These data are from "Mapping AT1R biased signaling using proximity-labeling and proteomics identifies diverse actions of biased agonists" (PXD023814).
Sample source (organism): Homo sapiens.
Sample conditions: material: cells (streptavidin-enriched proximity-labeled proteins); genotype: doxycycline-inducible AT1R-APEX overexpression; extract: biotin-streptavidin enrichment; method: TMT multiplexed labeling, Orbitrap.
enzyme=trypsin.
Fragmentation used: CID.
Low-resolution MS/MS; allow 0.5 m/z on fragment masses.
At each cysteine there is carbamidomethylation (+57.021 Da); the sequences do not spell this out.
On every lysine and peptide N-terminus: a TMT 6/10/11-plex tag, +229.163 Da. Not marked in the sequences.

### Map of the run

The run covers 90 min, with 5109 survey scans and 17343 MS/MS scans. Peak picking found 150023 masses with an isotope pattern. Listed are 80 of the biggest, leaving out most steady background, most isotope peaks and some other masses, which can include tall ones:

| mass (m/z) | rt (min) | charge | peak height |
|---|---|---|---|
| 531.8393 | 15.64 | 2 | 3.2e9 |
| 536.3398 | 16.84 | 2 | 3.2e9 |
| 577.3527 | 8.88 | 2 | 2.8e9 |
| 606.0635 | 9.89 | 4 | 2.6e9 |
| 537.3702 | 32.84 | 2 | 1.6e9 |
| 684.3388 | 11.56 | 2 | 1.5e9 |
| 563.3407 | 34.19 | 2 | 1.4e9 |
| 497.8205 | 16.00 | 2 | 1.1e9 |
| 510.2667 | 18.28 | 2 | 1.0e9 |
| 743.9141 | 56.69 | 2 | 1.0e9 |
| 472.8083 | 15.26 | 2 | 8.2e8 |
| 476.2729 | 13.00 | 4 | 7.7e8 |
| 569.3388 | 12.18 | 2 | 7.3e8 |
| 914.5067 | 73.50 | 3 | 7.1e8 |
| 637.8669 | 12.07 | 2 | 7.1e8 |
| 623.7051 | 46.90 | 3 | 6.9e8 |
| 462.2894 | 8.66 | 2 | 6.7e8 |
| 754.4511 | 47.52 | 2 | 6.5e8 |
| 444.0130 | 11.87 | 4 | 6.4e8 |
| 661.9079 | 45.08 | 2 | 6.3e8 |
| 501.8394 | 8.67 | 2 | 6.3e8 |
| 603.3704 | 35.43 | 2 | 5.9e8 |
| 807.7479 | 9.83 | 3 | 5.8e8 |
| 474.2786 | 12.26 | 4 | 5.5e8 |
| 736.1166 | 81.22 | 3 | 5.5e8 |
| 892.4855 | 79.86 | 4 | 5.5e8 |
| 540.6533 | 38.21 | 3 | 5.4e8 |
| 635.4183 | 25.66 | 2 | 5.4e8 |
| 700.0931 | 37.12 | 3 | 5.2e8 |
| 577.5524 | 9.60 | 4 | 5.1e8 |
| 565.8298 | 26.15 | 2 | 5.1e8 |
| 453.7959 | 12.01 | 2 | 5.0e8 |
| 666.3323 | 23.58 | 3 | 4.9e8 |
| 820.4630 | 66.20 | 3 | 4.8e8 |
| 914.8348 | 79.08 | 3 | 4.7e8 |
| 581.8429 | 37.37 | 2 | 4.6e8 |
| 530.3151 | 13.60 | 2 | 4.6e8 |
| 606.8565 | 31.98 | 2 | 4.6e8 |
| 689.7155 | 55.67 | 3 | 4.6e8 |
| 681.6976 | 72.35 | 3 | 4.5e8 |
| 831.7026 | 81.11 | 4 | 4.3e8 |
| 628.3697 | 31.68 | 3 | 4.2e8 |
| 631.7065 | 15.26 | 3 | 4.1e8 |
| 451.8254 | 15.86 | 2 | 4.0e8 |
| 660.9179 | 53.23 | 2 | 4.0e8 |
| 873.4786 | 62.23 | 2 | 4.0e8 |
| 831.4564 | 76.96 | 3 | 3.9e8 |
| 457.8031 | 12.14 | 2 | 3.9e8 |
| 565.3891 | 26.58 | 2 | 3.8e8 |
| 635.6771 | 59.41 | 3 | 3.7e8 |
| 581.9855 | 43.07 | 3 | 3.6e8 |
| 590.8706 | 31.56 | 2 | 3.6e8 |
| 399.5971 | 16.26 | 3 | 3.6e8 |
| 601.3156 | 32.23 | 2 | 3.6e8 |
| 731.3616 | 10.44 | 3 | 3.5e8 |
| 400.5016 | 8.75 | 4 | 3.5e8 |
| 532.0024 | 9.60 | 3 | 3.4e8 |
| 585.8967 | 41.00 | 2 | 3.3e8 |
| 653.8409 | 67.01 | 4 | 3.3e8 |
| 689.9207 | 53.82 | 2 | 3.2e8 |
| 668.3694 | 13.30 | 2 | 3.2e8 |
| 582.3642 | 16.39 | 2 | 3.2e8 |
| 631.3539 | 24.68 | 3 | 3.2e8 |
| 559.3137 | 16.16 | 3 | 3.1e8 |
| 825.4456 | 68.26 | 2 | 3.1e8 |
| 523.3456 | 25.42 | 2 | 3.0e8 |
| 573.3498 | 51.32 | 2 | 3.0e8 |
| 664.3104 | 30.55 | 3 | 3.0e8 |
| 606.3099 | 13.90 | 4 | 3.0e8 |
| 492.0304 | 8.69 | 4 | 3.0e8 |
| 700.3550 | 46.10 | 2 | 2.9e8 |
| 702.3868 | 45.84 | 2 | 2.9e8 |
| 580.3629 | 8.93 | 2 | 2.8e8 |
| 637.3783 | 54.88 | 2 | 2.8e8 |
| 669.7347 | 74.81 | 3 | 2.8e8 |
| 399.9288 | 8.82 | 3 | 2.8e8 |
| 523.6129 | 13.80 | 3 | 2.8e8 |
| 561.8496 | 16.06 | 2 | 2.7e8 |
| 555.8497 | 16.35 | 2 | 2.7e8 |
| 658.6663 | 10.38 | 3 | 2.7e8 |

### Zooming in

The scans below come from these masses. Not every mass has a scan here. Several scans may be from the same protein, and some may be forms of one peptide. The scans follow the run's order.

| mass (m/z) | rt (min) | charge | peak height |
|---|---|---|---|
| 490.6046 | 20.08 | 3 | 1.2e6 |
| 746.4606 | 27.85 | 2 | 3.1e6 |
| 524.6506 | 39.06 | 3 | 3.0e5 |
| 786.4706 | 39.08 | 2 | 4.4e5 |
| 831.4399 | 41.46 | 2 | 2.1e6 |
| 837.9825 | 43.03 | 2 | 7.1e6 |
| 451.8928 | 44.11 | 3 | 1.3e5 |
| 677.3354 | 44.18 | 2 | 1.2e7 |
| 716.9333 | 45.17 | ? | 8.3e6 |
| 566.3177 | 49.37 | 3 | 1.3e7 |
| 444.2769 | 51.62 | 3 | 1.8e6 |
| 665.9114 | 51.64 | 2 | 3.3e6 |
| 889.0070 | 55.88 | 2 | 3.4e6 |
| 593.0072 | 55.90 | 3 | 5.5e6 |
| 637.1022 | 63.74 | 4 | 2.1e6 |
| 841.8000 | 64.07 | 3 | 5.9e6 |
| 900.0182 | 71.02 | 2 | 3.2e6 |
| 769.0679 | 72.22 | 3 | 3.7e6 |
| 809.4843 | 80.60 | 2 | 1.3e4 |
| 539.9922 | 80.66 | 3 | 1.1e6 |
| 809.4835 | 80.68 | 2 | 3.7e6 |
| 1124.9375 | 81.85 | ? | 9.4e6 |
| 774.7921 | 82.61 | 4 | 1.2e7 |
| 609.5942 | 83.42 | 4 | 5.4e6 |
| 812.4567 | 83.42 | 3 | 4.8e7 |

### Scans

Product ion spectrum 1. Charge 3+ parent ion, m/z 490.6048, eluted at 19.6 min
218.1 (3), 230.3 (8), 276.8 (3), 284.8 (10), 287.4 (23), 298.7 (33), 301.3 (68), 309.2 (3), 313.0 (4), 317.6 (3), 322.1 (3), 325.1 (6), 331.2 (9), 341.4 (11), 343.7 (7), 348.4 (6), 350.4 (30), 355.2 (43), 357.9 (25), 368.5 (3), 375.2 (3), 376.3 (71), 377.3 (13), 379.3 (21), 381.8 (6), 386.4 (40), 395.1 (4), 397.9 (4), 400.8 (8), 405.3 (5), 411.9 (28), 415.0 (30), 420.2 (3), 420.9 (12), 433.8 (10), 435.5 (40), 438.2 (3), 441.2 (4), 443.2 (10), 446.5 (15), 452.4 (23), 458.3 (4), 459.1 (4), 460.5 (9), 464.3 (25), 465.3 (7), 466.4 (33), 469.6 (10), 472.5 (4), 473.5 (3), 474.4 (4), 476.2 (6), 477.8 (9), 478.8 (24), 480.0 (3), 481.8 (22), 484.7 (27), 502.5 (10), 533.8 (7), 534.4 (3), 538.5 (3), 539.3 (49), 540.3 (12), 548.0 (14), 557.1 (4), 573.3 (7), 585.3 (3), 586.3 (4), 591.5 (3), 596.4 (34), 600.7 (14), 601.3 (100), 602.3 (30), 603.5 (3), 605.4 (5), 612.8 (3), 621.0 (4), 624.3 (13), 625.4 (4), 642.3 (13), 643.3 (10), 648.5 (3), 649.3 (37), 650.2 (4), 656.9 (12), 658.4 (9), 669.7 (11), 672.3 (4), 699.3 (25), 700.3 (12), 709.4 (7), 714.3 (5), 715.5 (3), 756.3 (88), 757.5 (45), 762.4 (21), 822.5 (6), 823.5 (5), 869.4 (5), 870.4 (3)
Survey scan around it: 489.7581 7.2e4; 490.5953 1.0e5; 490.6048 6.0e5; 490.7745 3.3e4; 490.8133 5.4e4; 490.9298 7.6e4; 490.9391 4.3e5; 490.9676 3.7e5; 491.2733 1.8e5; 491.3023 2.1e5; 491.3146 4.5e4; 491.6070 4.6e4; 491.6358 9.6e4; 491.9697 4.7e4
Identified fragments: 376.3 -> y1 +K, 539.3 -> y2 +Y, 699.3 -> y3 +C, 350.4 -> y3²⁺, 756.3 -> y4 +G, 869.4 -> y5 +I, 435.5 -> y5²⁺, 464.3 -> b2 +SF, 601.3 -> b3 +H, 301.3 -> b3²⁺, 714.3 -> b4 +I, 357.9 -> b4²⁺, 386.4 -> b5²⁺ +G, 466.4 -> b6²⁺ +C, 548.0 -> b7²⁺ +Y, 484.7 -> parent-H2O³⁺, 377.3 -> y1 isotope, 465.3 -> b2 isotope, 540.3 -> y2 isotope, 602.3 -> b3 isotope, 700.3 -> y3 isotope, 757.5 -> y4 isotope, 870.4 -> y5 isotope
Best match: SFHIGCYK, 99%
Protein: Thyroid receptor-interacting protein 6 (TRIP6, Q15654)

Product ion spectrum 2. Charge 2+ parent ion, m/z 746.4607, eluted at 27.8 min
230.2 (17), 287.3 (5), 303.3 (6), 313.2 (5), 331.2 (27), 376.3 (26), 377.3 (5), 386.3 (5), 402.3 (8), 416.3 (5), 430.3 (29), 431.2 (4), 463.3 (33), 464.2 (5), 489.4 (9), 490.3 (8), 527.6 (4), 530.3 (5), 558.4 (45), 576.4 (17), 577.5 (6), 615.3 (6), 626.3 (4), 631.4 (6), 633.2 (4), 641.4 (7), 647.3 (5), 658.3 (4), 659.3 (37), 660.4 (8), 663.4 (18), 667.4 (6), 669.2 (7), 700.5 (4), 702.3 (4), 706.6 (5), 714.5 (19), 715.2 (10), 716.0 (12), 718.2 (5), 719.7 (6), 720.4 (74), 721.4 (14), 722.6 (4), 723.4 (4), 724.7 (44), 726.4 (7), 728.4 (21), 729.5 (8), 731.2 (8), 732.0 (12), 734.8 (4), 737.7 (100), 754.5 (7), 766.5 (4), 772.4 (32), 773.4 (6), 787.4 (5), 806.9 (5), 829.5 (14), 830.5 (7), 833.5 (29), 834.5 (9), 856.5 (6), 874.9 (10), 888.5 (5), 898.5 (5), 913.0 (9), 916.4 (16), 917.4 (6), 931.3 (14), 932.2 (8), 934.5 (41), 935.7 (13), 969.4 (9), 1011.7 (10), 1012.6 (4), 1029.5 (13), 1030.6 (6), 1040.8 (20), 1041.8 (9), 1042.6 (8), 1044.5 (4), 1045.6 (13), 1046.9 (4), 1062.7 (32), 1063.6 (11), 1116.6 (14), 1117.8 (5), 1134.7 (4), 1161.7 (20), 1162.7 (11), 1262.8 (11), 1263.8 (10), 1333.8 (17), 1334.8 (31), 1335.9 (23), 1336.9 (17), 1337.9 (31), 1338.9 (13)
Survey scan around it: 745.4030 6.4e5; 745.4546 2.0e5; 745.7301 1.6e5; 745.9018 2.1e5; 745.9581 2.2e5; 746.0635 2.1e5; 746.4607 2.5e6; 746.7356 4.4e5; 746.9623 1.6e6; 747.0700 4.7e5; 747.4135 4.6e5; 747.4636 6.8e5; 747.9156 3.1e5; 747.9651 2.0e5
Identified fragments: 376.3 -> y1 +K, 463.3 -> y2 +S, 576.4 -> y3 +L, 663.4 -> y4 +S, 720.4 -> y5 +G, 833.5 -> y6 +L, 934.5 -> y7 +T, 1062.7 -> y8 +Q, 1161.7 -> y9 +V, 331.2 -> b1 +T, 430.3 -> b2 +V, 558.4 -> b3 +Q, 659.3 -> b4 +T, 772.4 -> b5 +L, 829.5 -> b6 +G, 916.4 -> b7 +S, 1029.5 -> b8 +L, 1116.6 -> b9 +S, 702.3 -> y5-H2O, 1044.5 -> y8-H2O, 1045.6 -> y8-NH3, 641.4 -> b4-H2O, 754.5 -> b5-H2O, 898.5 -> b7-H2O, 1011.7 -> b8-H2O, 303.3 -> a1, 402.3 -> a2, 530.3 -> a3, 631.4 -> a4, 888.5 -> a7, 737.7 -> parent-H2O²⁺, 377.3 -> y1 isotope, 431.2 -> b2 isotope, 464.2 -> y2 isotope, 577.5 -> y3 isotope, 660.4 -> b4 isotope, 721.4 -> y5 isotope, 773.4 -> b5 isotope, 830.5 -> b6 isotope, 834.5 -> y6 isotope, 917.4 -> b7 isotope, 935.7 -> y7 isotope, 1030.6 -> b8 isotope, 1063.6 -> y8 isotope, 1117.8 -> b9 isotope, 1162.7 -> y9 isotope
Best match: TVQTLGSLSK, 99%
Protein: Ras GTPase-activating protein 3 (RASA3, Q14644)

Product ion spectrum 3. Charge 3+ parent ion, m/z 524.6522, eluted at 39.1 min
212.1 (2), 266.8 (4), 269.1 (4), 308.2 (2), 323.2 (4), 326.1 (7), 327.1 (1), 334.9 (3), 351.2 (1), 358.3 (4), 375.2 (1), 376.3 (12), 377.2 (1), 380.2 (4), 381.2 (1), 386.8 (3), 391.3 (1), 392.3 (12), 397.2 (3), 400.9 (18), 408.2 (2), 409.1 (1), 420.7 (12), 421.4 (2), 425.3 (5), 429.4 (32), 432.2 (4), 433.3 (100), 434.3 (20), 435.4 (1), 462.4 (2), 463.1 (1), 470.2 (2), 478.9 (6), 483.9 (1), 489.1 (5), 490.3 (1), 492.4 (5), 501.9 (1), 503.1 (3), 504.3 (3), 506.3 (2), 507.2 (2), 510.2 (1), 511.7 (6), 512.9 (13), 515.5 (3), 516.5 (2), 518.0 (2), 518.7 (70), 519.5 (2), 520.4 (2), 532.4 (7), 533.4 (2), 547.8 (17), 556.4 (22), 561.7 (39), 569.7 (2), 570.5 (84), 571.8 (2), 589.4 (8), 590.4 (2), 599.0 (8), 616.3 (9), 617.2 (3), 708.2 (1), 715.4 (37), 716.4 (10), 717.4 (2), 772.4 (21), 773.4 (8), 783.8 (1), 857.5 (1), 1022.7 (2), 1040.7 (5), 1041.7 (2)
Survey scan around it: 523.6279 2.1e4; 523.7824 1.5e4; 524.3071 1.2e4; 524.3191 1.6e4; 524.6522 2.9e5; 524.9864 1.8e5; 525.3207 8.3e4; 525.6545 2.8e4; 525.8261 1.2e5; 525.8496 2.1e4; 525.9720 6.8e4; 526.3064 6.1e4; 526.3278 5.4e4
Identified fragments: 376.3 -> y1 +K, 433.3 -> y2 +G, 532.4 -> y3 +V, 266.8 -> y3²⁺, 589.4 -> y4 +G, 400.9 -> y6²⁺ +PN, 429.4 -> y7²⁺ +G, 478.9 -> y8²⁺ +V, 503.1 -> b2 +IC, 616.3 -> b3 +I, 715.4 -> b4 +V, 772.4 -> b5 +G, 386.8 -> b5²⁺, 492.4 -> b7²⁺ +PN, 1040.7 -> b8 +G, 570.5 -> b9²⁺ +V, 599.0 -> b10²⁺ +G, 392.3 -> y6-NH3²⁺, 420.7 -> y7-NH3²⁺ or y7-H2O²⁺, 518.7 -> parent-H2O³⁺, 377.2 -> y1 isotope, 434.3 -> y2 isotope, 533.4 -> y3 isotope, 590.4 -> y4 isotope, 617.2 -> b3 isotope, 716.4 -> b4 isotope, 773.4 -> b5 isotope, 1041.7 -> b8 isotope
Best match: ICIVGPNGVGK, 90%
Protein: ATP-binding cassette sub-family F member 1 (ABCF1, Q8NE71)

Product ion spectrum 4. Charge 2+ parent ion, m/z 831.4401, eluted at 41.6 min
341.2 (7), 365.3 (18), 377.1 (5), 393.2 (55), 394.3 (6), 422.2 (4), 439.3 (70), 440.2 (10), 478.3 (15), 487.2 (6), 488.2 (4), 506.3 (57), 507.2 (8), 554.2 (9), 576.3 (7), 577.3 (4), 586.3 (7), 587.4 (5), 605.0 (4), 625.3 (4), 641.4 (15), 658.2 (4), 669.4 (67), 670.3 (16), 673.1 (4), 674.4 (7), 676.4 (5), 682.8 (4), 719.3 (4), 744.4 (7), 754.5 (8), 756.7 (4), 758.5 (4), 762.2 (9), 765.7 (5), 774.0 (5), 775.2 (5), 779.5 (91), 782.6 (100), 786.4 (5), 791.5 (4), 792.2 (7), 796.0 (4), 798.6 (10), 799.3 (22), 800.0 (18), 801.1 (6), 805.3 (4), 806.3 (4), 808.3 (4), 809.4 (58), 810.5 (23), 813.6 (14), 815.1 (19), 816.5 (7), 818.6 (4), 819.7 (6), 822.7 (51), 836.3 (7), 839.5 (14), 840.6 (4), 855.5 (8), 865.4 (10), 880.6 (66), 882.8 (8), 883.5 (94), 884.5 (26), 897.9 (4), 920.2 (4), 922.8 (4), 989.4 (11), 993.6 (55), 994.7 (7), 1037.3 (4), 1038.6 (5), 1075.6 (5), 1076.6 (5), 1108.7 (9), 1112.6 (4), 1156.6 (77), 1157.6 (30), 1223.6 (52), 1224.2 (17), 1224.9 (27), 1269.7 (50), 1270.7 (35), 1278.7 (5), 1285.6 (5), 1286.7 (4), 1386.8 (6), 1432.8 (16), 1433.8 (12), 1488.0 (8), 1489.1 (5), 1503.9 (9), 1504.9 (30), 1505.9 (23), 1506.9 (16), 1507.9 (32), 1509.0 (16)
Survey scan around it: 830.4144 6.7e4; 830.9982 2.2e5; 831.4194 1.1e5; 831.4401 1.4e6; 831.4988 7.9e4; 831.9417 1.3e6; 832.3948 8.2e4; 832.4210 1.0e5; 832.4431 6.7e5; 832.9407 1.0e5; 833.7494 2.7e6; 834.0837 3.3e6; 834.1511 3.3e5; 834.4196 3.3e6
Identified fragments: 439.3 -> y3 +YTR, 554.2 -> y4 +D, 779.5 -> y6 +PQ, 880.6 -> y7 +T, 993.6 -> y8 +L, 1156.6 -> y9 +Y, 1269.7 -> y10 +L, 393.2 -> b1 +Y, 506.3 -> b2 +L, 669.4 -> b3 +Y, 782.6 -> b4 +L, 883.5 -> b5 +T, 1108.7 -> b7 +PQ, 1223.6 -> b8 +D, 1386.8 -> b9 +Y, 422.2 -> y3-NH3, 365.3 -> a1, 478.3 -> a2, 641.4 -> a3, 754.5 -> a4, 822.7 -> parent-H2O²⁺, 394.3 -> b1 isotope, 440.2 -> y3 isotope, 507.2 -> b2 isotope, 670.3 -> b3 isotope, 884.5 -> b5 isotope, 994.7 -> y8 isotope, 1157.6 -> y9 isotope, 1270.7 -> y10 isotope
Best match: YLYLTPQDYTR, 99%
Protein: Acetyl-CoA carboxylase 2 (ACACB, O00763)

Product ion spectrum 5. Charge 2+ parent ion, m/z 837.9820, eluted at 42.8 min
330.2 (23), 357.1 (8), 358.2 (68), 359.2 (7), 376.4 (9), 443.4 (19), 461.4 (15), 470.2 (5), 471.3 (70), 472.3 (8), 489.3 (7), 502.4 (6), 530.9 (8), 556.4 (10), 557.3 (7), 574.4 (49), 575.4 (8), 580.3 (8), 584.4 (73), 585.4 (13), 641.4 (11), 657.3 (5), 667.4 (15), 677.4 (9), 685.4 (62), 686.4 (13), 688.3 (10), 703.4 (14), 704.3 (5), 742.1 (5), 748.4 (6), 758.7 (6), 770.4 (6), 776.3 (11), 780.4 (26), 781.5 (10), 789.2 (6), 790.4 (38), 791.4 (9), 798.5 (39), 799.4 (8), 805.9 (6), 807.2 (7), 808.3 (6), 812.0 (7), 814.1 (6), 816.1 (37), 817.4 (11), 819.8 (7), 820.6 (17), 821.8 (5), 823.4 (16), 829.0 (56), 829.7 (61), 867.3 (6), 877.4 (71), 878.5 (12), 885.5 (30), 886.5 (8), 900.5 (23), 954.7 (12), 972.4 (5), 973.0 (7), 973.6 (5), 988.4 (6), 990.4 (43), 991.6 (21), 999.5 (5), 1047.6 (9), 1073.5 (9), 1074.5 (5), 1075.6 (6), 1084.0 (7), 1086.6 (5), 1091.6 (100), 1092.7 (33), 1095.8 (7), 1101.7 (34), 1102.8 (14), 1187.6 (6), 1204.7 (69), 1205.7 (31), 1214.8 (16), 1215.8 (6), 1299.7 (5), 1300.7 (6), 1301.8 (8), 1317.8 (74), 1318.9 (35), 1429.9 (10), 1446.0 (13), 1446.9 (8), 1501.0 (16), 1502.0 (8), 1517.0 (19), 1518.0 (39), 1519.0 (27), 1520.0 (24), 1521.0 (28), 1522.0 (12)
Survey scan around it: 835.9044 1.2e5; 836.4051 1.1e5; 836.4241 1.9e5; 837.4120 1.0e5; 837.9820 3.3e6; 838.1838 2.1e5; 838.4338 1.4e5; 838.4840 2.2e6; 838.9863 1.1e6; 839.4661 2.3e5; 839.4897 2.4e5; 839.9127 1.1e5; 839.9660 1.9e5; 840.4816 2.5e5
Identified fragments: 461.4 -> y4, 574.4 -> y5 +L, 703.4 -> y6 +E, 790.4 -> y7 +S, 877.4 -> y8 +S, 990.4 -> y9 +L, 1091.6 -> y10 +T, 1204.7 -> y11 +L, 1317.8 -> y12 +L, 358.2 -> b1 +Q, 471.3 -> b2 +L, 584.4 -> b3 +L, 685.4 -> b4 +T, 798.5 -> b5 +L, 885.5 -> b6 +S, 1101.7 -> b8 +SE, 1214.8 -> b9 +L, 1301.8 -> b10 +S, 1429.9 -> b11 +Q, 1501.0 -> b12 +A, 357.1 -> y3-NH3, 1187.6 -> y11-NH3, 1299.7 -> y12-H2O, 1300.7 -> y12-NH3, 667.4 -> b4-H2O, 780.4 -> b5-H2O, 954.7 -> b7-H2O, 330.2 -> a1, 443.4 -> a2, 556.4 -> a3, 829.0 -> parent-H2O²⁺, 359.2 -> b1 isotope, 472.3 -> b2 isotope, 575.4 -> y5 isotope, 585.4 -> b3 isotope, 704.3 -> y6 isotope, 791.4 -> y7 isotope, 799.4 -> b5 isotope, 878.5 -> y8 isotope, 886.5 -> b6 isotope, 991.6 -> y9 isotope, 1092.7 -> y10 isotope, 1102.8 -> b8 isotope, 1205.7 -> y11 isotope, 1215.8 -> b9 isotope, 1318.9 -> y12 isotope, 1502.0 -> b12 isotope
Best match: QLLTLSSELSQAR, 99%
Protein: Ezrin (EZR, P15311)

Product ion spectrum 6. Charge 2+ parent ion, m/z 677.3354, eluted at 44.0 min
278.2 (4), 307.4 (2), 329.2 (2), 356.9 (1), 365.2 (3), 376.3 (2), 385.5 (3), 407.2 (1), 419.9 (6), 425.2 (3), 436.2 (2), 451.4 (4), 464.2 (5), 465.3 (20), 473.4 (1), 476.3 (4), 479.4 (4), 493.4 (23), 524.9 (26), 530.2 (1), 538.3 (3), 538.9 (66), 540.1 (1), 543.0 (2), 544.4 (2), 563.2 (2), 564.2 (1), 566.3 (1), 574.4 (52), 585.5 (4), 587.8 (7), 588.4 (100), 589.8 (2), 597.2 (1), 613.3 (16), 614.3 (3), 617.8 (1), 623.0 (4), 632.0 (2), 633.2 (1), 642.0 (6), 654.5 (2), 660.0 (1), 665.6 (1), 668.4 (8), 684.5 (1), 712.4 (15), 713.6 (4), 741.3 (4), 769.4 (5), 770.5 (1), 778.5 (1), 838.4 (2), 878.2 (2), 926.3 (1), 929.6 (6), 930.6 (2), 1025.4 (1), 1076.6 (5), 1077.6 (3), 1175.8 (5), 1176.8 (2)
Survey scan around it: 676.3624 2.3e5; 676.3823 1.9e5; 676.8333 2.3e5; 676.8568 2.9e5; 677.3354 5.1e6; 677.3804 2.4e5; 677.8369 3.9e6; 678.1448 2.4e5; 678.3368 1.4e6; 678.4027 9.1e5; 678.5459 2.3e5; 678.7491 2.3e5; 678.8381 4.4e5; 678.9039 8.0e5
Identified fragments: 278.2 -> y2 +VC, 425.2 -> y3 +F, 741.3 -> y6 +VGC, 476.3 -> b2 +VF, 613.3 -> b3 +H, 712.4 -> b4 +V, 769.4 -> b5 +G, 929.6 -> b6 +C, 465.3 -> b6²⁺, 1076.6 -> b7 +F, 538.9 -> b7²⁺, 1175.8 -> b8 +V, 588.4 -> b8²⁺, 585.5 -> a3, 668.4 -> parent-H2O²⁺, 614.3 -> b3 isotope, 713.6 -> b4 isotope, 770.5 -> b5 isotope, 930.6 -> b6 isotope, 1077.6 -> b7 isotope, 1176.8 -> b8 isotope
Best match: VFHVGCFVC, 99%
Protein: Thyroid receptor-interacting protein 6 (TRIP6, Q15654)

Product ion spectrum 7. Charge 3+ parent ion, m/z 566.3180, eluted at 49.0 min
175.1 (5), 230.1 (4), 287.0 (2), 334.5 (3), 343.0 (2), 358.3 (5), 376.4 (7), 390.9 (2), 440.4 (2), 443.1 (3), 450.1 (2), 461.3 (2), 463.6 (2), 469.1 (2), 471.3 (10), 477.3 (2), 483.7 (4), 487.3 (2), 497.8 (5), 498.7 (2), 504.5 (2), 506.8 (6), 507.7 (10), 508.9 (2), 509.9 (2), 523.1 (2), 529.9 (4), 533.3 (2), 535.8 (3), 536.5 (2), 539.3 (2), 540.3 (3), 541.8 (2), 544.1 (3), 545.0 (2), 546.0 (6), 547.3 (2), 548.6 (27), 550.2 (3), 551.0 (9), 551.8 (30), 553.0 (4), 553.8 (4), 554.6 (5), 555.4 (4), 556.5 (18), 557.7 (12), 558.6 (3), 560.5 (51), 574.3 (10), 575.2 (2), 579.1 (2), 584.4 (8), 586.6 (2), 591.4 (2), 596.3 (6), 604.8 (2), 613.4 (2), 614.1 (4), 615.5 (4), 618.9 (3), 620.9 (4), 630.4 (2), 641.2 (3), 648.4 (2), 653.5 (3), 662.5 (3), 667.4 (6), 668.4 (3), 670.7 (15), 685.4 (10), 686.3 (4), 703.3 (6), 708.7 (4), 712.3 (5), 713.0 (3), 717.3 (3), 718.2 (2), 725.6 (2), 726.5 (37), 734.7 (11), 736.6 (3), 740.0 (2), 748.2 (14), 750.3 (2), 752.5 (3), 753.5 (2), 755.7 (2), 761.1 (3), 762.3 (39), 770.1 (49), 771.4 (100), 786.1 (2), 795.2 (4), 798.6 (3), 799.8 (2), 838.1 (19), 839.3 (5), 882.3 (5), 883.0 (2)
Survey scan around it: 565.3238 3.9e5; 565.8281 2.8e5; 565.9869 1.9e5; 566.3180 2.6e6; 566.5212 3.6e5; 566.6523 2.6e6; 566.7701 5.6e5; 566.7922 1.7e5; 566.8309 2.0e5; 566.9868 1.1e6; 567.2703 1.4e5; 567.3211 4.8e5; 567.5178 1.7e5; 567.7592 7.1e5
Relative to scan 5, this peptide measures about 21.98 Da heavier. Shared peaks include that scan's b1, b2, b3, b4, b5, y4 and y5.
Identified fragments: 175.1 -> y1 +R, 461.3 -> y4 +SQA, 574.3 -> y5 +L, 670.7 -> y12²⁺, 358.3 -> b1 +Q, 471.3 -> b2 +L, 584.4 -> b3 +L, 685.4 -> b4 +T, 798.6 -> b5 +L, 726.5 -> b11²⁺, 762.3 -> b12²⁺ +A, 548.6 -> y10-H2O²⁺ or y10-NH3²⁺, 560.5 -> parent-H2O³⁺, 575.2 -> y5 isotope, 686.3 -> b4 isotope, 799.8 -> b5 isotope
Best match: QLLTLSSELSQAR + a sodium ion in place of a proton (+21.982 Da) (site open), 90%
Protein: Ezrin (EZR, P15311)

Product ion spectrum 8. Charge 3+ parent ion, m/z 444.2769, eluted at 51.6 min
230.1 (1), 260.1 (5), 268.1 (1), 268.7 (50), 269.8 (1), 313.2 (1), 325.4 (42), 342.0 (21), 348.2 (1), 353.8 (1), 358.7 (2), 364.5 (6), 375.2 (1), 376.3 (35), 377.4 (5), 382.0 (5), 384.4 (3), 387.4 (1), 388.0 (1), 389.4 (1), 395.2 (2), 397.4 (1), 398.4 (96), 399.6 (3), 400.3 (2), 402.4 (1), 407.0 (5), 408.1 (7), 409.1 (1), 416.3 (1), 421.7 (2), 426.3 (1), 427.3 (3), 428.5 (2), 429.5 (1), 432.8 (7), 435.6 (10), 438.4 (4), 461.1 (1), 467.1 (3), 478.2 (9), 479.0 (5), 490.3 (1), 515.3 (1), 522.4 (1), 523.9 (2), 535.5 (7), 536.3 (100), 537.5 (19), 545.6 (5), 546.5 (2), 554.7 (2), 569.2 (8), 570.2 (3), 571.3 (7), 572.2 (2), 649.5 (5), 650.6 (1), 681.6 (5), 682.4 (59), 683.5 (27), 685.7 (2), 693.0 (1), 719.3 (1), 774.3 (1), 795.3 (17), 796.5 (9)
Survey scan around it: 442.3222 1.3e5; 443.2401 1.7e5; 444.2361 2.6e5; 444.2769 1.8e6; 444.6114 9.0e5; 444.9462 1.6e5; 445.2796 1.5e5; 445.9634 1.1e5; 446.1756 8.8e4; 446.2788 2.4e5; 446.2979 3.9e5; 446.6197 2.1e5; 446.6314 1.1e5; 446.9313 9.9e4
Identified fragments: 376.3 -> y1 +K, 536.3 -> y2 +C, 268.7 -> y2²⁺, 649.5 -> y3 +L, 325.4 -> y3²⁺, 382.0 -> y4²⁺ +L, 569.2 -> b3 +LPE, 682.4 -> b4 +L, 342.0 -> b4²⁺, 795.3 -> b5 +L, 398.4 -> b5²⁺, 478.2 -> b6²⁺ +C, 377.4 -> y1 isotope, 537.5 -> y2 isotope, 570.2 -> b3 isotope, 650.6 -> y3 isotope, 683.5 -> b4 isotope, 796.5 -> b5 isotope
Best match: LPELLCK, 90%
Protein: Acetyl-CoA carboxylase 2 (ACACB, O00763)

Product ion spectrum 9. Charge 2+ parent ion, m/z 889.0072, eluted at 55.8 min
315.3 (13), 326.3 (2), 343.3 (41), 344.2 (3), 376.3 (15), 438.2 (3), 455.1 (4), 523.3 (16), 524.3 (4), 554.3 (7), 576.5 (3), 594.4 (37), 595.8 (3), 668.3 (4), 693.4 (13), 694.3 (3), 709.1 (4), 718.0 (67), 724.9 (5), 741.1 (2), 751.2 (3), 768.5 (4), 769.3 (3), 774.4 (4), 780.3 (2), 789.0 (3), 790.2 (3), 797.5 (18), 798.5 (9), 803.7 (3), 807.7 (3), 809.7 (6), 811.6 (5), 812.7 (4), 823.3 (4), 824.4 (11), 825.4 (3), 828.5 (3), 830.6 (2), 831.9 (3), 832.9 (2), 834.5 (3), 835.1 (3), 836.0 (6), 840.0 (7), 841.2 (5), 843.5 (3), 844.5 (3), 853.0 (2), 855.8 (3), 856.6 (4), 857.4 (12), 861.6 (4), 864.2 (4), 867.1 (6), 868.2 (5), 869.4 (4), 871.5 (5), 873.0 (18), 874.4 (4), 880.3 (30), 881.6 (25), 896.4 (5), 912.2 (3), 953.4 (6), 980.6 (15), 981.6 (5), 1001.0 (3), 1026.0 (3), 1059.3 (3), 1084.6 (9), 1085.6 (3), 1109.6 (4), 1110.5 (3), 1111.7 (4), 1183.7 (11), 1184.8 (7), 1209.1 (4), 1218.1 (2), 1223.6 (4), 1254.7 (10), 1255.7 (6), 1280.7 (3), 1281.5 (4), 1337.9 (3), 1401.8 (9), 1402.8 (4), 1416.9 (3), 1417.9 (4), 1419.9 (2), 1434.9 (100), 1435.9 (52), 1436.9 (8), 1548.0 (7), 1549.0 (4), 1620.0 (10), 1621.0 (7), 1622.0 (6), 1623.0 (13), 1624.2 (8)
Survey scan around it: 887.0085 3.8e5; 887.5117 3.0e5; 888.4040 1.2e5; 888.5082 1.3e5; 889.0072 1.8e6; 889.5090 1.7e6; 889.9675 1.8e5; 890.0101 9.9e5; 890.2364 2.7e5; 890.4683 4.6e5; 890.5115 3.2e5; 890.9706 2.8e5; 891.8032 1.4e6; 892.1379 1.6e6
Identified fragments: 376.3 -> y1 +K, 523.3 -> y2 +F, 594.4 -> y3 +A, 693.4 -> y4 +V, 824.4 -> y5 +M, 881.6 -> y6 +G, 980.6 -> y7 +V, 1109.6 -> y8 +E, 1223.6 -> y9 +N, 1280.7 -> y10 +G, 1434.9 -> y12 +PG, 718.0 -> y12²⁺, 343.3 -> b1 +L, 554.3 -> b4 +PGG, 797.5 -> b6 +NE, 1084.6 -> b9 +VGM, 1183.7 -> b10 +V, 1254.7 -> b11 +A, 1401.8 -> b12 +F, 315.3 -> a1, 880.3 -> parent-H2O²⁺, 524.3 -> y2 isotope, 694.3 -> y4 isotope, 798.5 -> b6 isotope, 825.4 -> y5 isotope, 981.6 -> y7 isotope, 1085.6 -> b9 isotope, 1110.5 -> y8 isotope, 1184.8 -> b10 isotope, 1255.7 -> b11 isotope, 1402.8 -> b12 isotope, 1435.9 -> y12 isotope
Best match: LPGGNEVGMVAFK, 99%
Protein: Acetyl-CoA carboxylase 2 (ACACB, O00763)

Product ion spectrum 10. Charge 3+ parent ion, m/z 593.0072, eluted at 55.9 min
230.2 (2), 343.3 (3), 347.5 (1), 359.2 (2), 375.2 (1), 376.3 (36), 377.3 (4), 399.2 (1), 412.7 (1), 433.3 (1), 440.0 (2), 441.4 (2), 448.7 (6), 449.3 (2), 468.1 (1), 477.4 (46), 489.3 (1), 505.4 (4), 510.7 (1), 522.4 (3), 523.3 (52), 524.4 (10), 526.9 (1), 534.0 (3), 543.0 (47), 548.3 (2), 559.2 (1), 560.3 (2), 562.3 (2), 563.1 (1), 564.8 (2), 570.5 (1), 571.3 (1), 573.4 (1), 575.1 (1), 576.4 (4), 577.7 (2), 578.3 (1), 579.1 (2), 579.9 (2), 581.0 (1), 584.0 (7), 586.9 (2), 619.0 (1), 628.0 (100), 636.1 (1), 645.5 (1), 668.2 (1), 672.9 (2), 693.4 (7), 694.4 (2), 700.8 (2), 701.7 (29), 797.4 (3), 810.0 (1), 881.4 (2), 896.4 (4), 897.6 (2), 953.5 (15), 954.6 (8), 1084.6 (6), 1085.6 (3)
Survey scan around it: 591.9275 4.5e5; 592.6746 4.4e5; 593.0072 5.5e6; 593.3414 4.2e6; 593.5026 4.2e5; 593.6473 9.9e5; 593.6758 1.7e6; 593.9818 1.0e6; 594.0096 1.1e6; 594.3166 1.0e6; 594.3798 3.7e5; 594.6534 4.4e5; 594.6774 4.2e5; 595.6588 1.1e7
The same neutral mass as scan 9, at another charge and at about the same time. Shared peaks include that scan's b1, b6, b9, y1, y2 and y4.
Identified fragments: 376.3 -> y1 +K, 523.3 -> y2 +F, 693.4 -> y4 +VA, 343.3 -> b1 +L, 797.4 -> b6, 896.4 -> b7 +V, 448.7 -> b7²⁺, 953.5 -> b8 +G, 477.4 -> b8²⁺, 1084.6 -> b9 +M, 543.0 -> b9²⁺, 628.0 -> b11²⁺ +VA, 701.7 -> b12²⁺ +F, 505.4 -> y2-H2O, 576.4 -> y3-H2O, 534.0 -> b9-H2O²⁺, 377.3 -> y1 isotope, 524.4 -> y2 isotope, 694.4 -> y4 isotope, 954.6 -> b8 isotope, 1085.6 -> b9 isotope
Best match: LPGGNEVGMVAFK, 99%
Protein: Acetyl-CoA carboxylase 2 (ACACB, O00763)

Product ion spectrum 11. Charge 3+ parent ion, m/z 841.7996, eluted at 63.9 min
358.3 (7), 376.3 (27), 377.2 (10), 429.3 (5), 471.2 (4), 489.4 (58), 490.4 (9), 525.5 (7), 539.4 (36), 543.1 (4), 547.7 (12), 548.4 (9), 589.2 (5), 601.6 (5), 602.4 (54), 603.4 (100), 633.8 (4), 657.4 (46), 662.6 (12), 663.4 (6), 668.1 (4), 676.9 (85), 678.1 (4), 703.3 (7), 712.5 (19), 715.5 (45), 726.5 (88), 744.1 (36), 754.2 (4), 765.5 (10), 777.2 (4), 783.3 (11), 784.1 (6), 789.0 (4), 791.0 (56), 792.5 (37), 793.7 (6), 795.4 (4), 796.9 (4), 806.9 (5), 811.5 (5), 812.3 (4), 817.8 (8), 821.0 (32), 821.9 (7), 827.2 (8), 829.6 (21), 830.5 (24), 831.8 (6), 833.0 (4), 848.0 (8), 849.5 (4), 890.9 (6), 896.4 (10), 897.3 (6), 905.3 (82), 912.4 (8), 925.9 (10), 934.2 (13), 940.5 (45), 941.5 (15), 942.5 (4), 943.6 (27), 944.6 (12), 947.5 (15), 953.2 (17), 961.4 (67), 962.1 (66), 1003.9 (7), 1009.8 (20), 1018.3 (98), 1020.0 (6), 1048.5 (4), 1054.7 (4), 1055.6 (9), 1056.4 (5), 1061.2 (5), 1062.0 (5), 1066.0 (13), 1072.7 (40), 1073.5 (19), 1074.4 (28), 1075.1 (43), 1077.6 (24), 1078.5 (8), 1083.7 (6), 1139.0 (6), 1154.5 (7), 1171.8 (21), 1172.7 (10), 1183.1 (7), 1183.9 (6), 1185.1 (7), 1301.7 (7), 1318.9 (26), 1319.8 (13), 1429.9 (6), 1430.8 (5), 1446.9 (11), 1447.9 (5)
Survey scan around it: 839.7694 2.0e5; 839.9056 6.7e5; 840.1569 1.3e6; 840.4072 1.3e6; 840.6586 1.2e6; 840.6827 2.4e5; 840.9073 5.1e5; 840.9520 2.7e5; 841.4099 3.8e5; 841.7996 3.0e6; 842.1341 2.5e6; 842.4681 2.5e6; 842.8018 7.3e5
Identified fragments: 376.3 -> y1 +K, 489.4 -> y2 +L, 602.4 -> y3 +I, 715.5 -> y4 +L, 829.6 -> y5 +N, 943.6 -> y6 +N, 1072.7 -> y7 +E, 1171.8 -> y8 +V, 1318.9 -> y9 +F, 1446.9 -> y10 +Q, 792.5 -> y11²⁺ +H, 934.2 -> y13²⁺ +PW, 1083.7 -> y17²⁺, 429.3 -> b2 +QA, 657.4 -> b5 +GGN, 940.5 -> b7 +PW, 1077.6 -> b8 +H, 539.4 -> b8²⁺, 603.4 -> b9²⁺ +Q, 676.9 -> b10²⁺ +F, 726.5 -> b11²⁺ +V, 791.0 -> b12²⁺ +E, 848.0 -> b13²⁺ +N, 905.3 -> b14²⁺ +N, 961.4 -> b15²⁺ +L, 1018.3 -> b16²⁺ +I, 1054.7 -> y7-H2O, 1055.6 -> y7-NH3, 1301.7 -> y9-NH3, 896.4 -> b14-NH3²⁺ or b14-H2O²⁺, 377.2 -> y1 isotope, 490.4 -> y2 isotope, 941.5 -> b7 isotope, 944.6 -> y6 isotope, 1056.4 -> y7-NH3 isotope, 1073.5 -> y7 isotope, 1078.5 -> b8 isotope, 1172.7 -> y8 isotope, 1319.8 -> y9 isotope, 1447.9 -> y10 isotope
Best match: QAGGNPWHQFVENNLILK, 99%
Protein: 3-phosphoinositide-dependent protein kinase 1 (PDPK1, O15530)

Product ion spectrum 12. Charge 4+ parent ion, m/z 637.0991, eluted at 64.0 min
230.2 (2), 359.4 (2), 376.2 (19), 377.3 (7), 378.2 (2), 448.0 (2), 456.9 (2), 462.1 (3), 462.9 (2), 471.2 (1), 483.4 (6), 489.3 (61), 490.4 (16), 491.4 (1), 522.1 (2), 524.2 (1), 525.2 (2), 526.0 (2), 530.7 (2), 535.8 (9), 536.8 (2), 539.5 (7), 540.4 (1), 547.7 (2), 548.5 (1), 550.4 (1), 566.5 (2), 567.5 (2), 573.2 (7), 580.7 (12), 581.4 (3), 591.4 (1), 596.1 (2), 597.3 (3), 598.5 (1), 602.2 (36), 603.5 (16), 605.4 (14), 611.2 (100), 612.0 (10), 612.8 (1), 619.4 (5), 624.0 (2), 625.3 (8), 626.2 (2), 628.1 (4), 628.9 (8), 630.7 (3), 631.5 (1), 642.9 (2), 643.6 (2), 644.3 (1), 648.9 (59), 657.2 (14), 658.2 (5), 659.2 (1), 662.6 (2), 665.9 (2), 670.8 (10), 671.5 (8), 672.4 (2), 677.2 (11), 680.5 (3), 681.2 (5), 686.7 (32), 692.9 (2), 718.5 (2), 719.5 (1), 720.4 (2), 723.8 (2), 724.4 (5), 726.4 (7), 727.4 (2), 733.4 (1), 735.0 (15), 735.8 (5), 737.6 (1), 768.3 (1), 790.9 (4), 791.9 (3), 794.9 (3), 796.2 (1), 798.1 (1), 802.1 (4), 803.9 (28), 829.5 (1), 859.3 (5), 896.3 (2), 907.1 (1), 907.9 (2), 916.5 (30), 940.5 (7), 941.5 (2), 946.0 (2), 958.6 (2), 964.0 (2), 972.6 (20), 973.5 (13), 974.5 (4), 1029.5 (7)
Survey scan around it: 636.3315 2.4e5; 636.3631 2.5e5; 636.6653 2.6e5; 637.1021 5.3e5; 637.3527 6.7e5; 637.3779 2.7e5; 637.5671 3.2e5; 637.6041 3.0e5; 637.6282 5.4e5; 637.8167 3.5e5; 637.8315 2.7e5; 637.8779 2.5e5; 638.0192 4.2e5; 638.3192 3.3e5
Relative to scan 11, this peptide measures about 21.99 Da heavier. The peaks in common include scan 11's b5, b7, b9²⁺, b10²⁺, y1, y2 and y3. Moved by the same mass, divided by the ion's charge: scan 11's b15²⁺ to 972.6, y11²⁺ to 803.9.
Identified fragments: 376.2 -> y1 +K, 489.3 -> y2 +L, 602.2 -> y3 +I, 670.8 -> y9²⁺, 735.0 -> y10²⁺ +Q, 803.9 -> y11²⁺ +H, 657.2 -> b5, 940.5 -> b7 +PW, 603.5 -> b9²⁺ +HQ, 677.2 -> b10²⁺ +F, 972.6 -> b15²⁺, 490.4 -> y2 isotope, 658.2 -> b5 isotope, 941.5 -> b7 isotope
Best match: QAGGNPWHQFVENNLILK plus a sodium ion in place of a proton (+21.982 Da), site not determined, 90%
Protein: 3-phosphoinositide-dependent protein kinase 1 (PDPK1, O15530)

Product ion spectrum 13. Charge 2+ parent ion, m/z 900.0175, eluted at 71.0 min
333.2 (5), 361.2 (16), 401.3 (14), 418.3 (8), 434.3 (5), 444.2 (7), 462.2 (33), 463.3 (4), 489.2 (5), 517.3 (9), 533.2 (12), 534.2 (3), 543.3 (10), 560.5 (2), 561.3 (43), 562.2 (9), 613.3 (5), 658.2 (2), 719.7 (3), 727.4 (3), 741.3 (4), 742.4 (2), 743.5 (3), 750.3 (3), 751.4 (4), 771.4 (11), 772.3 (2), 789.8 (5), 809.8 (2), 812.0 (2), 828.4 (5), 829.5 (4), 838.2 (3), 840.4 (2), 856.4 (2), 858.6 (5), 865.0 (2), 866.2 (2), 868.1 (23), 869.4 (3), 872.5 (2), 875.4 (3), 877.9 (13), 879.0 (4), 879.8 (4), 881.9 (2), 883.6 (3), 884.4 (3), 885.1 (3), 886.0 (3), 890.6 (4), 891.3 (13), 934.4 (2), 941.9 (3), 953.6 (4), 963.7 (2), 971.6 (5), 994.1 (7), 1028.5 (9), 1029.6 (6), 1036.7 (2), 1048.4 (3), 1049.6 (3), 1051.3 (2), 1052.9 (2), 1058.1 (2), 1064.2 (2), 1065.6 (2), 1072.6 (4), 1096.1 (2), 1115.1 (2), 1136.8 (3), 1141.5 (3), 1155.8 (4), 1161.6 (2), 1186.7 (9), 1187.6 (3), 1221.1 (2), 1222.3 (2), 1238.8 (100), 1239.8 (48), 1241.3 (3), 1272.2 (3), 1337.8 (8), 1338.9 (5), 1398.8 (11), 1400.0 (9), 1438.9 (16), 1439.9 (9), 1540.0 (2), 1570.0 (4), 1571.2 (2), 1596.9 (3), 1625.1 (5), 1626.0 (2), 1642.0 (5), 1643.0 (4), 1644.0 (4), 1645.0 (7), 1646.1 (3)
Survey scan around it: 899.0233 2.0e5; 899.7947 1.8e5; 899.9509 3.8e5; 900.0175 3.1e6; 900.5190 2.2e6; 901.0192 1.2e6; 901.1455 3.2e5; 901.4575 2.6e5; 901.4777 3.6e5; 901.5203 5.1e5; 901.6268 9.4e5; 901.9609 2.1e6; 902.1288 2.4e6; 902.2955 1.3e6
Identified fragments: 401.3 -> y3 +LLR, 613.3 -> y5 +PD, 727.4 -> y6 +N, 828.4 -> y7 +T, 1028.5 -> y9 +SI, 1238.8 -> y11 +PI, 1337.8 -> y12 +V, 1438.9 -> y13 +T, 361.2 -> b1 +M, 462.2 -> b2 +T, 561.3 -> b3 +V, 771.4 -> b5 +PI, 858.6 -> b6 +S, 971.6 -> b7 +I, 1072.6 -> b8 +T, 1186.7 -> b9 +N, 1398.8 -> b11 +PD, 1625.1 -> b13 +LL, 444.2 -> b2-H2O, 543.3 -> b3-H2O, 840.4 -> b6-H2O, 953.6 -> b7-H2O, 333.2 -> a1, 434.3 -> a2, 533.2 -> a3, 743.5 -> a5, 891.3 -> parent-H2O²⁺, 463.3 -> b2 isotope, 562.2 -> b3 isotope, 772.3 -> b5 isotope, 829.5 -> y7 isotope, 1029.6 -> y9 isotope, 1187.6 -> b9 isotope, 1239.8 -> y11 isotope, 1338.9 -> y12 isotope, 1400.0 -> b11 isotope, 1439.9 -> y13 isotope, 1626.0 -> b13 isotope
Best match: MTVPISITNPDLLR, 99%
Protein: Acetyl-CoA carboxylase 2 (ACACB, O00763)

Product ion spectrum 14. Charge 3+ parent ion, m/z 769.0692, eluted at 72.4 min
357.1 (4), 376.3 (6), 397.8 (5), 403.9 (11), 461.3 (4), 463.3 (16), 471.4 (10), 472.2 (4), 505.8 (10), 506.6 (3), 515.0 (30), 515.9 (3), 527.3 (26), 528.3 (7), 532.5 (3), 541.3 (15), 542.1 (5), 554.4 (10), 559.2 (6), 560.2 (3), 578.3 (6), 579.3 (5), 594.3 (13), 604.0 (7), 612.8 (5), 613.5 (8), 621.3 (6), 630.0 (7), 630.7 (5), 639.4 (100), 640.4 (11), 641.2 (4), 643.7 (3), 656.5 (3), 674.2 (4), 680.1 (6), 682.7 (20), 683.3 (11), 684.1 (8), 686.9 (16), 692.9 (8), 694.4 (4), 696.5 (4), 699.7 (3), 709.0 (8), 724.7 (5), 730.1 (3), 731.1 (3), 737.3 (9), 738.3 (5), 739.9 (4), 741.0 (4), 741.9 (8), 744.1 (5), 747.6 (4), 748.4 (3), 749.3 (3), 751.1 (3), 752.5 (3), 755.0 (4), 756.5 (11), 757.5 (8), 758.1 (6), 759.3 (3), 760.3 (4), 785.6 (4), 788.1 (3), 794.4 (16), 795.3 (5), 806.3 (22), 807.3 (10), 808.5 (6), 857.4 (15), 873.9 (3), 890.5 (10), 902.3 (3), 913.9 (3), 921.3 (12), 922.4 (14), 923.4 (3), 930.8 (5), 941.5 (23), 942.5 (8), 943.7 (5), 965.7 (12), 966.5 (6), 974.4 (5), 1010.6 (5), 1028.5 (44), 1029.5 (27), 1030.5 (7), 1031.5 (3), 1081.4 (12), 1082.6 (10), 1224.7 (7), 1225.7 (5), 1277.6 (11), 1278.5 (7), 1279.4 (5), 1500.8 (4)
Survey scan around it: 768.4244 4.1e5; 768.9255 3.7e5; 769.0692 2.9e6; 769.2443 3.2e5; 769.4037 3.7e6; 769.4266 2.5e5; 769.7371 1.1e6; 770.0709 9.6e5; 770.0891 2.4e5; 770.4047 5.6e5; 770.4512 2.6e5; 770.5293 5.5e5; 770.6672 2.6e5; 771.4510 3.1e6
Identified fragments: 376.3 -> y1 +K, 463.3 -> y2 +S, 578.3 -> y3 +D, 806.3 -> y5 +PM, 403.9 -> y5²⁺, 921.3 -> y6 +D, 1081.4 -> y7 +C, 541.3 -> y7²⁺, 1277.6 -> y9 +PV, 639.4 -> y9²⁺, 682.7 -> y10²⁺ +S, 756.5 -> y11²⁺ +F, 527.3 -> b3 +SPL, 737.3 -> b5 +PL, 794.4 -> b6 +G, 941.5 -> b7 +F, 471.4 -> b7²⁺, 1028.5 -> b8 +S, 515.0 -> b8²⁺, 1224.7 -> b10 +PV, 922.4 -> b15²⁺, 965.7 -> b16²⁺ +S, 505.8 -> b8-H2O²⁺, 554.4 -> b9-H2O²⁺, 528.3 -> b3 isotope, 738.3 -> b5 isotope, 795.3 -> b6 isotope, 807.3 -> y5 isotope, 942.5 -> b7 isotope, 1029.5 -> b8 isotope, 1082.6 -> y7 isotope, 1225.7 -> b10 isotope, 1278.5 -> y9 isotope
Best match: SPLPLGFSPVCDPMDSK, 99%
Protein: Multivesicular body subunit 12A (MVB12A, Q96EY5)

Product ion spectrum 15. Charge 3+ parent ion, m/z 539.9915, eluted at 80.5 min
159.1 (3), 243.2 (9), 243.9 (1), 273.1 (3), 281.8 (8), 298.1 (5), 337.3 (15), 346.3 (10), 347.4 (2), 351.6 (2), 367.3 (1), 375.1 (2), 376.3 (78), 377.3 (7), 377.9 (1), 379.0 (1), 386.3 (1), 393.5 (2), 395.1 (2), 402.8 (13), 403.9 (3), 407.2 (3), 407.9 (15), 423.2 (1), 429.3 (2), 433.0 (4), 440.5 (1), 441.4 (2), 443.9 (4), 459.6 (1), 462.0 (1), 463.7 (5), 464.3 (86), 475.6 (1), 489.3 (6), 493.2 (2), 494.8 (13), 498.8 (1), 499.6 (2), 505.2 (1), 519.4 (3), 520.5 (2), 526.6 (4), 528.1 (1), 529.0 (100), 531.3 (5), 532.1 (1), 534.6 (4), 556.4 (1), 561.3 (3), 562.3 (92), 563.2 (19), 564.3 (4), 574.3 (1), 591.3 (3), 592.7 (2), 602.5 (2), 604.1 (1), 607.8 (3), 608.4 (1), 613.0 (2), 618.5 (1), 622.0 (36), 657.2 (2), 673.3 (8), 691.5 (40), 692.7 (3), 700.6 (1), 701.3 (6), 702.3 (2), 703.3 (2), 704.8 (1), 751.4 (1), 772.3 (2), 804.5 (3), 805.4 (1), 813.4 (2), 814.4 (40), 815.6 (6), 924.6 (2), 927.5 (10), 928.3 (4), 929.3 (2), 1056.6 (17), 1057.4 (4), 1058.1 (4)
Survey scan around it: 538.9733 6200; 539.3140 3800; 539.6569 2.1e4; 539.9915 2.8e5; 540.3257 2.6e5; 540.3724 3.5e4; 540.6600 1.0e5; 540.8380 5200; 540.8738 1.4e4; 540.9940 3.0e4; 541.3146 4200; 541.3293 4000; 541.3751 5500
Identified fragments: 376.3 -> y1 +K, 562.3 -> y2 +W, 281.8 -> y2²⁺, 691.5 -> y3 +E, 346.3 -> y3²⁺, 804.5 -> y4 +L, 402.8 -> y4²⁺, 701.3 -> b5, 814.4 -> b6 +I, 407.9 -> b6²⁺, 927.5 -> b7 +L, 464.3 -> b7²⁺, 1056.6 -> b8 +E, 529.0 -> b8²⁺, 622.0 -> b9²⁺ +W, 673.3 -> y3-H2O, 337.3 -> y3-H2O²⁺, 607.8 -> y8-H2O²⁺, 613.0 -> b9-H2O²⁺, 159.1 -> imm(W), 377.3 -> y1 isotope, 563.2 -> y2 isotope, 692.7 -> y3 isotope, 702.3 -> b5 isotope, 805.4 -> y4 isotope, 815.6 -> b6 isotope
Best match: GVISDILEWK, 99%
Protein: Acetyl-CoA carboxylase 2 (ACACB, O00763)

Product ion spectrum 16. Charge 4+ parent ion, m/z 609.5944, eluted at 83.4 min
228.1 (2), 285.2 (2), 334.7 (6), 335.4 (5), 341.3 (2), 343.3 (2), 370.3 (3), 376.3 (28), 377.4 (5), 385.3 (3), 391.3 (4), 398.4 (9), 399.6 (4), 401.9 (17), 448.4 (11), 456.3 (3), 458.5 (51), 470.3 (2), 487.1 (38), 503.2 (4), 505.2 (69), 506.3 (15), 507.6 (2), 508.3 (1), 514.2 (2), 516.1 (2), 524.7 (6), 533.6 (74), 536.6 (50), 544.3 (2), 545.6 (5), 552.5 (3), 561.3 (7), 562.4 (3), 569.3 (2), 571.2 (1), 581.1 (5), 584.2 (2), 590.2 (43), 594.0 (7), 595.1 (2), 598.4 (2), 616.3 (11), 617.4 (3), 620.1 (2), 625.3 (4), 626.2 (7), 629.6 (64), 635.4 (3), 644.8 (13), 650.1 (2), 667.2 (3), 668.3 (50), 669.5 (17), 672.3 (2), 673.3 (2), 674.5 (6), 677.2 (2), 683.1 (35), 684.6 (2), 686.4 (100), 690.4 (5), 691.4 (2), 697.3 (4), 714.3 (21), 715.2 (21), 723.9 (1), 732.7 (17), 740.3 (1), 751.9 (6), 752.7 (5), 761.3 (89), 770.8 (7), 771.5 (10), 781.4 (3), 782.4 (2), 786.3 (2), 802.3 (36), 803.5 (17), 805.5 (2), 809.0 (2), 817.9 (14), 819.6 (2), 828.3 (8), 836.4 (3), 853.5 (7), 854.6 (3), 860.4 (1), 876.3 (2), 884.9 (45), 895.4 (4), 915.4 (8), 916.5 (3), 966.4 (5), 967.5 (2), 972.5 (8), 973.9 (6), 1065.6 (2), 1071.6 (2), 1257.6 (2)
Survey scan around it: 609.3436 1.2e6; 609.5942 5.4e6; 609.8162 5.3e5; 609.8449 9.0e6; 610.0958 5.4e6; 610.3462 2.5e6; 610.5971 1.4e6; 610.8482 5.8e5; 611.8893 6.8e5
Identified fragments: 376.3 -> y1 +K, 505.2 -> y2 +E, 668.3 -> y3 +Y, 334.7 -> y3²⁺, 781.4 -> y4 +I, 391.3 -> y4²⁺, 895.4 -> y5 +N, 448.4 -> y5²⁺, 625.3 -> y9²⁺, 683.1 -> y10²⁺ +D, 732.7 -> y11²⁺ +V, 761.3 -> y12²⁺ +G, 817.9 -> y13²⁺ +L, 503.2 -> b3 +GTD, 616.3 -> b4 +L, 802.3 -> b5 +W, 401.9 -> b5²⁺, 915.4 -> b6 +L, 972.5 -> b7 +G, 1071.6 -> b8 +V, 594.0 -> b9²⁺ +D, 1257.6 -> b10 +A, 629.6 -> b10²⁺, 686.4 -> b11²⁺ +L, 714.3 -> b12²⁺ +G, 828.3 -> b14²⁺ +LN, 884.9 -> b15²⁺ +I, 377.4 -> y1 isotope, 506.3 -> y2 isotope, 617.4 -> b4 isotope, 782.4 -> y4 isotope, 803.5 -> b5 isotope, 916.5 -> b6 isotope
Best match: GTDLWLGVDALGLNIYEK, 99%
Protein: Ezrin (EZR, P15311)

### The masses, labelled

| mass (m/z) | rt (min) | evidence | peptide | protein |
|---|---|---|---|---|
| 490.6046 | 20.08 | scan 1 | SFHIGCYK | TRIP6 |
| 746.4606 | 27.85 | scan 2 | TVQTLGSLSK | RASA3 |
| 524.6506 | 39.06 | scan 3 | ICIVGPNGVGK | ABCF1 |
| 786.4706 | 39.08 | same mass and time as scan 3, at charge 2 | ICIVGPNGVGK | ABCF1 |
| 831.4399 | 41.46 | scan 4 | YLYLTPQDYTR | ACACB |
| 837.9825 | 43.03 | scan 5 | QLLTLSSELSQAR | EZR |
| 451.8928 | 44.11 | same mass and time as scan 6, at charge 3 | VFHVGCFVC | TRIP6 |
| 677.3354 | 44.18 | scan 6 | VFHVGCFVC | TRIP6 |
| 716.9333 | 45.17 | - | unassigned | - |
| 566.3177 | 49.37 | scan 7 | QLLTLSSELSQAR with a sodium ion in place of a proton (+21.982 Da) (unlocalised) | EZR |
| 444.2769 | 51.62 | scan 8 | LPELLCK | ACACB |
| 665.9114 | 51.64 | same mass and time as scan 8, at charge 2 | LPELLCK | ACACB |
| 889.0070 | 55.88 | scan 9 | LPGGNEVGMVAFK | ACACB |
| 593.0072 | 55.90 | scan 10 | LPGGNEVGMVAFK | ACACB |
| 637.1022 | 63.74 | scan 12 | QAGGNPWHQFVENNLILK + a sodium ion in place of a proton (+21.982 Da) (site open) | PDPK1 |
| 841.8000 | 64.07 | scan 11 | QAGGNPWHQFVENNLILK | PDPK1 |
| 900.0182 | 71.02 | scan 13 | MTVPISITNPDLLR | ACACB |
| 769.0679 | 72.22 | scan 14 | SPLPLGFSPVCDPMDSK | MVB12A |
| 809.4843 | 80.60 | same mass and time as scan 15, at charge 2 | GVISDILEWK | ACACB |
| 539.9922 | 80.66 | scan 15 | GVISDILEWK | ACACB |
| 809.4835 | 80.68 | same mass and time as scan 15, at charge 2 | GVISDILEWK | ACACB |
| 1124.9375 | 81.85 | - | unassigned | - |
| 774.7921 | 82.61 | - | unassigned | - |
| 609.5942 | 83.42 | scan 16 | GTDLWLGVDALGLNIYEK | EZR |
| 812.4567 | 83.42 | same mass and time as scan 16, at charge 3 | GTDLWLGVDALGLNIYEK | EZR |

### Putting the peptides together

- Scans 1 and 6: 2 peptides of Thyroid receptor-interacting protein 6 (TRIP6, Q15654). These scans cover residues 299-307 and 424-431 of its 476 residues.
- Scans 4, 8, 9, 10, 13 and 15: 5 peptides of Acetyl-CoA carboxylase 2 (ACACB, O00763). These scans cover residues 360-366, 1335-1348, 1762-1774, 1861-1871 and 2311-2320 of its 2458 residues.
- Scans 5, 7 and 16: 2 peptides of Ezrin (EZR, P15311). These scans cover residues 213-230 and 530-542 of its 586 residues.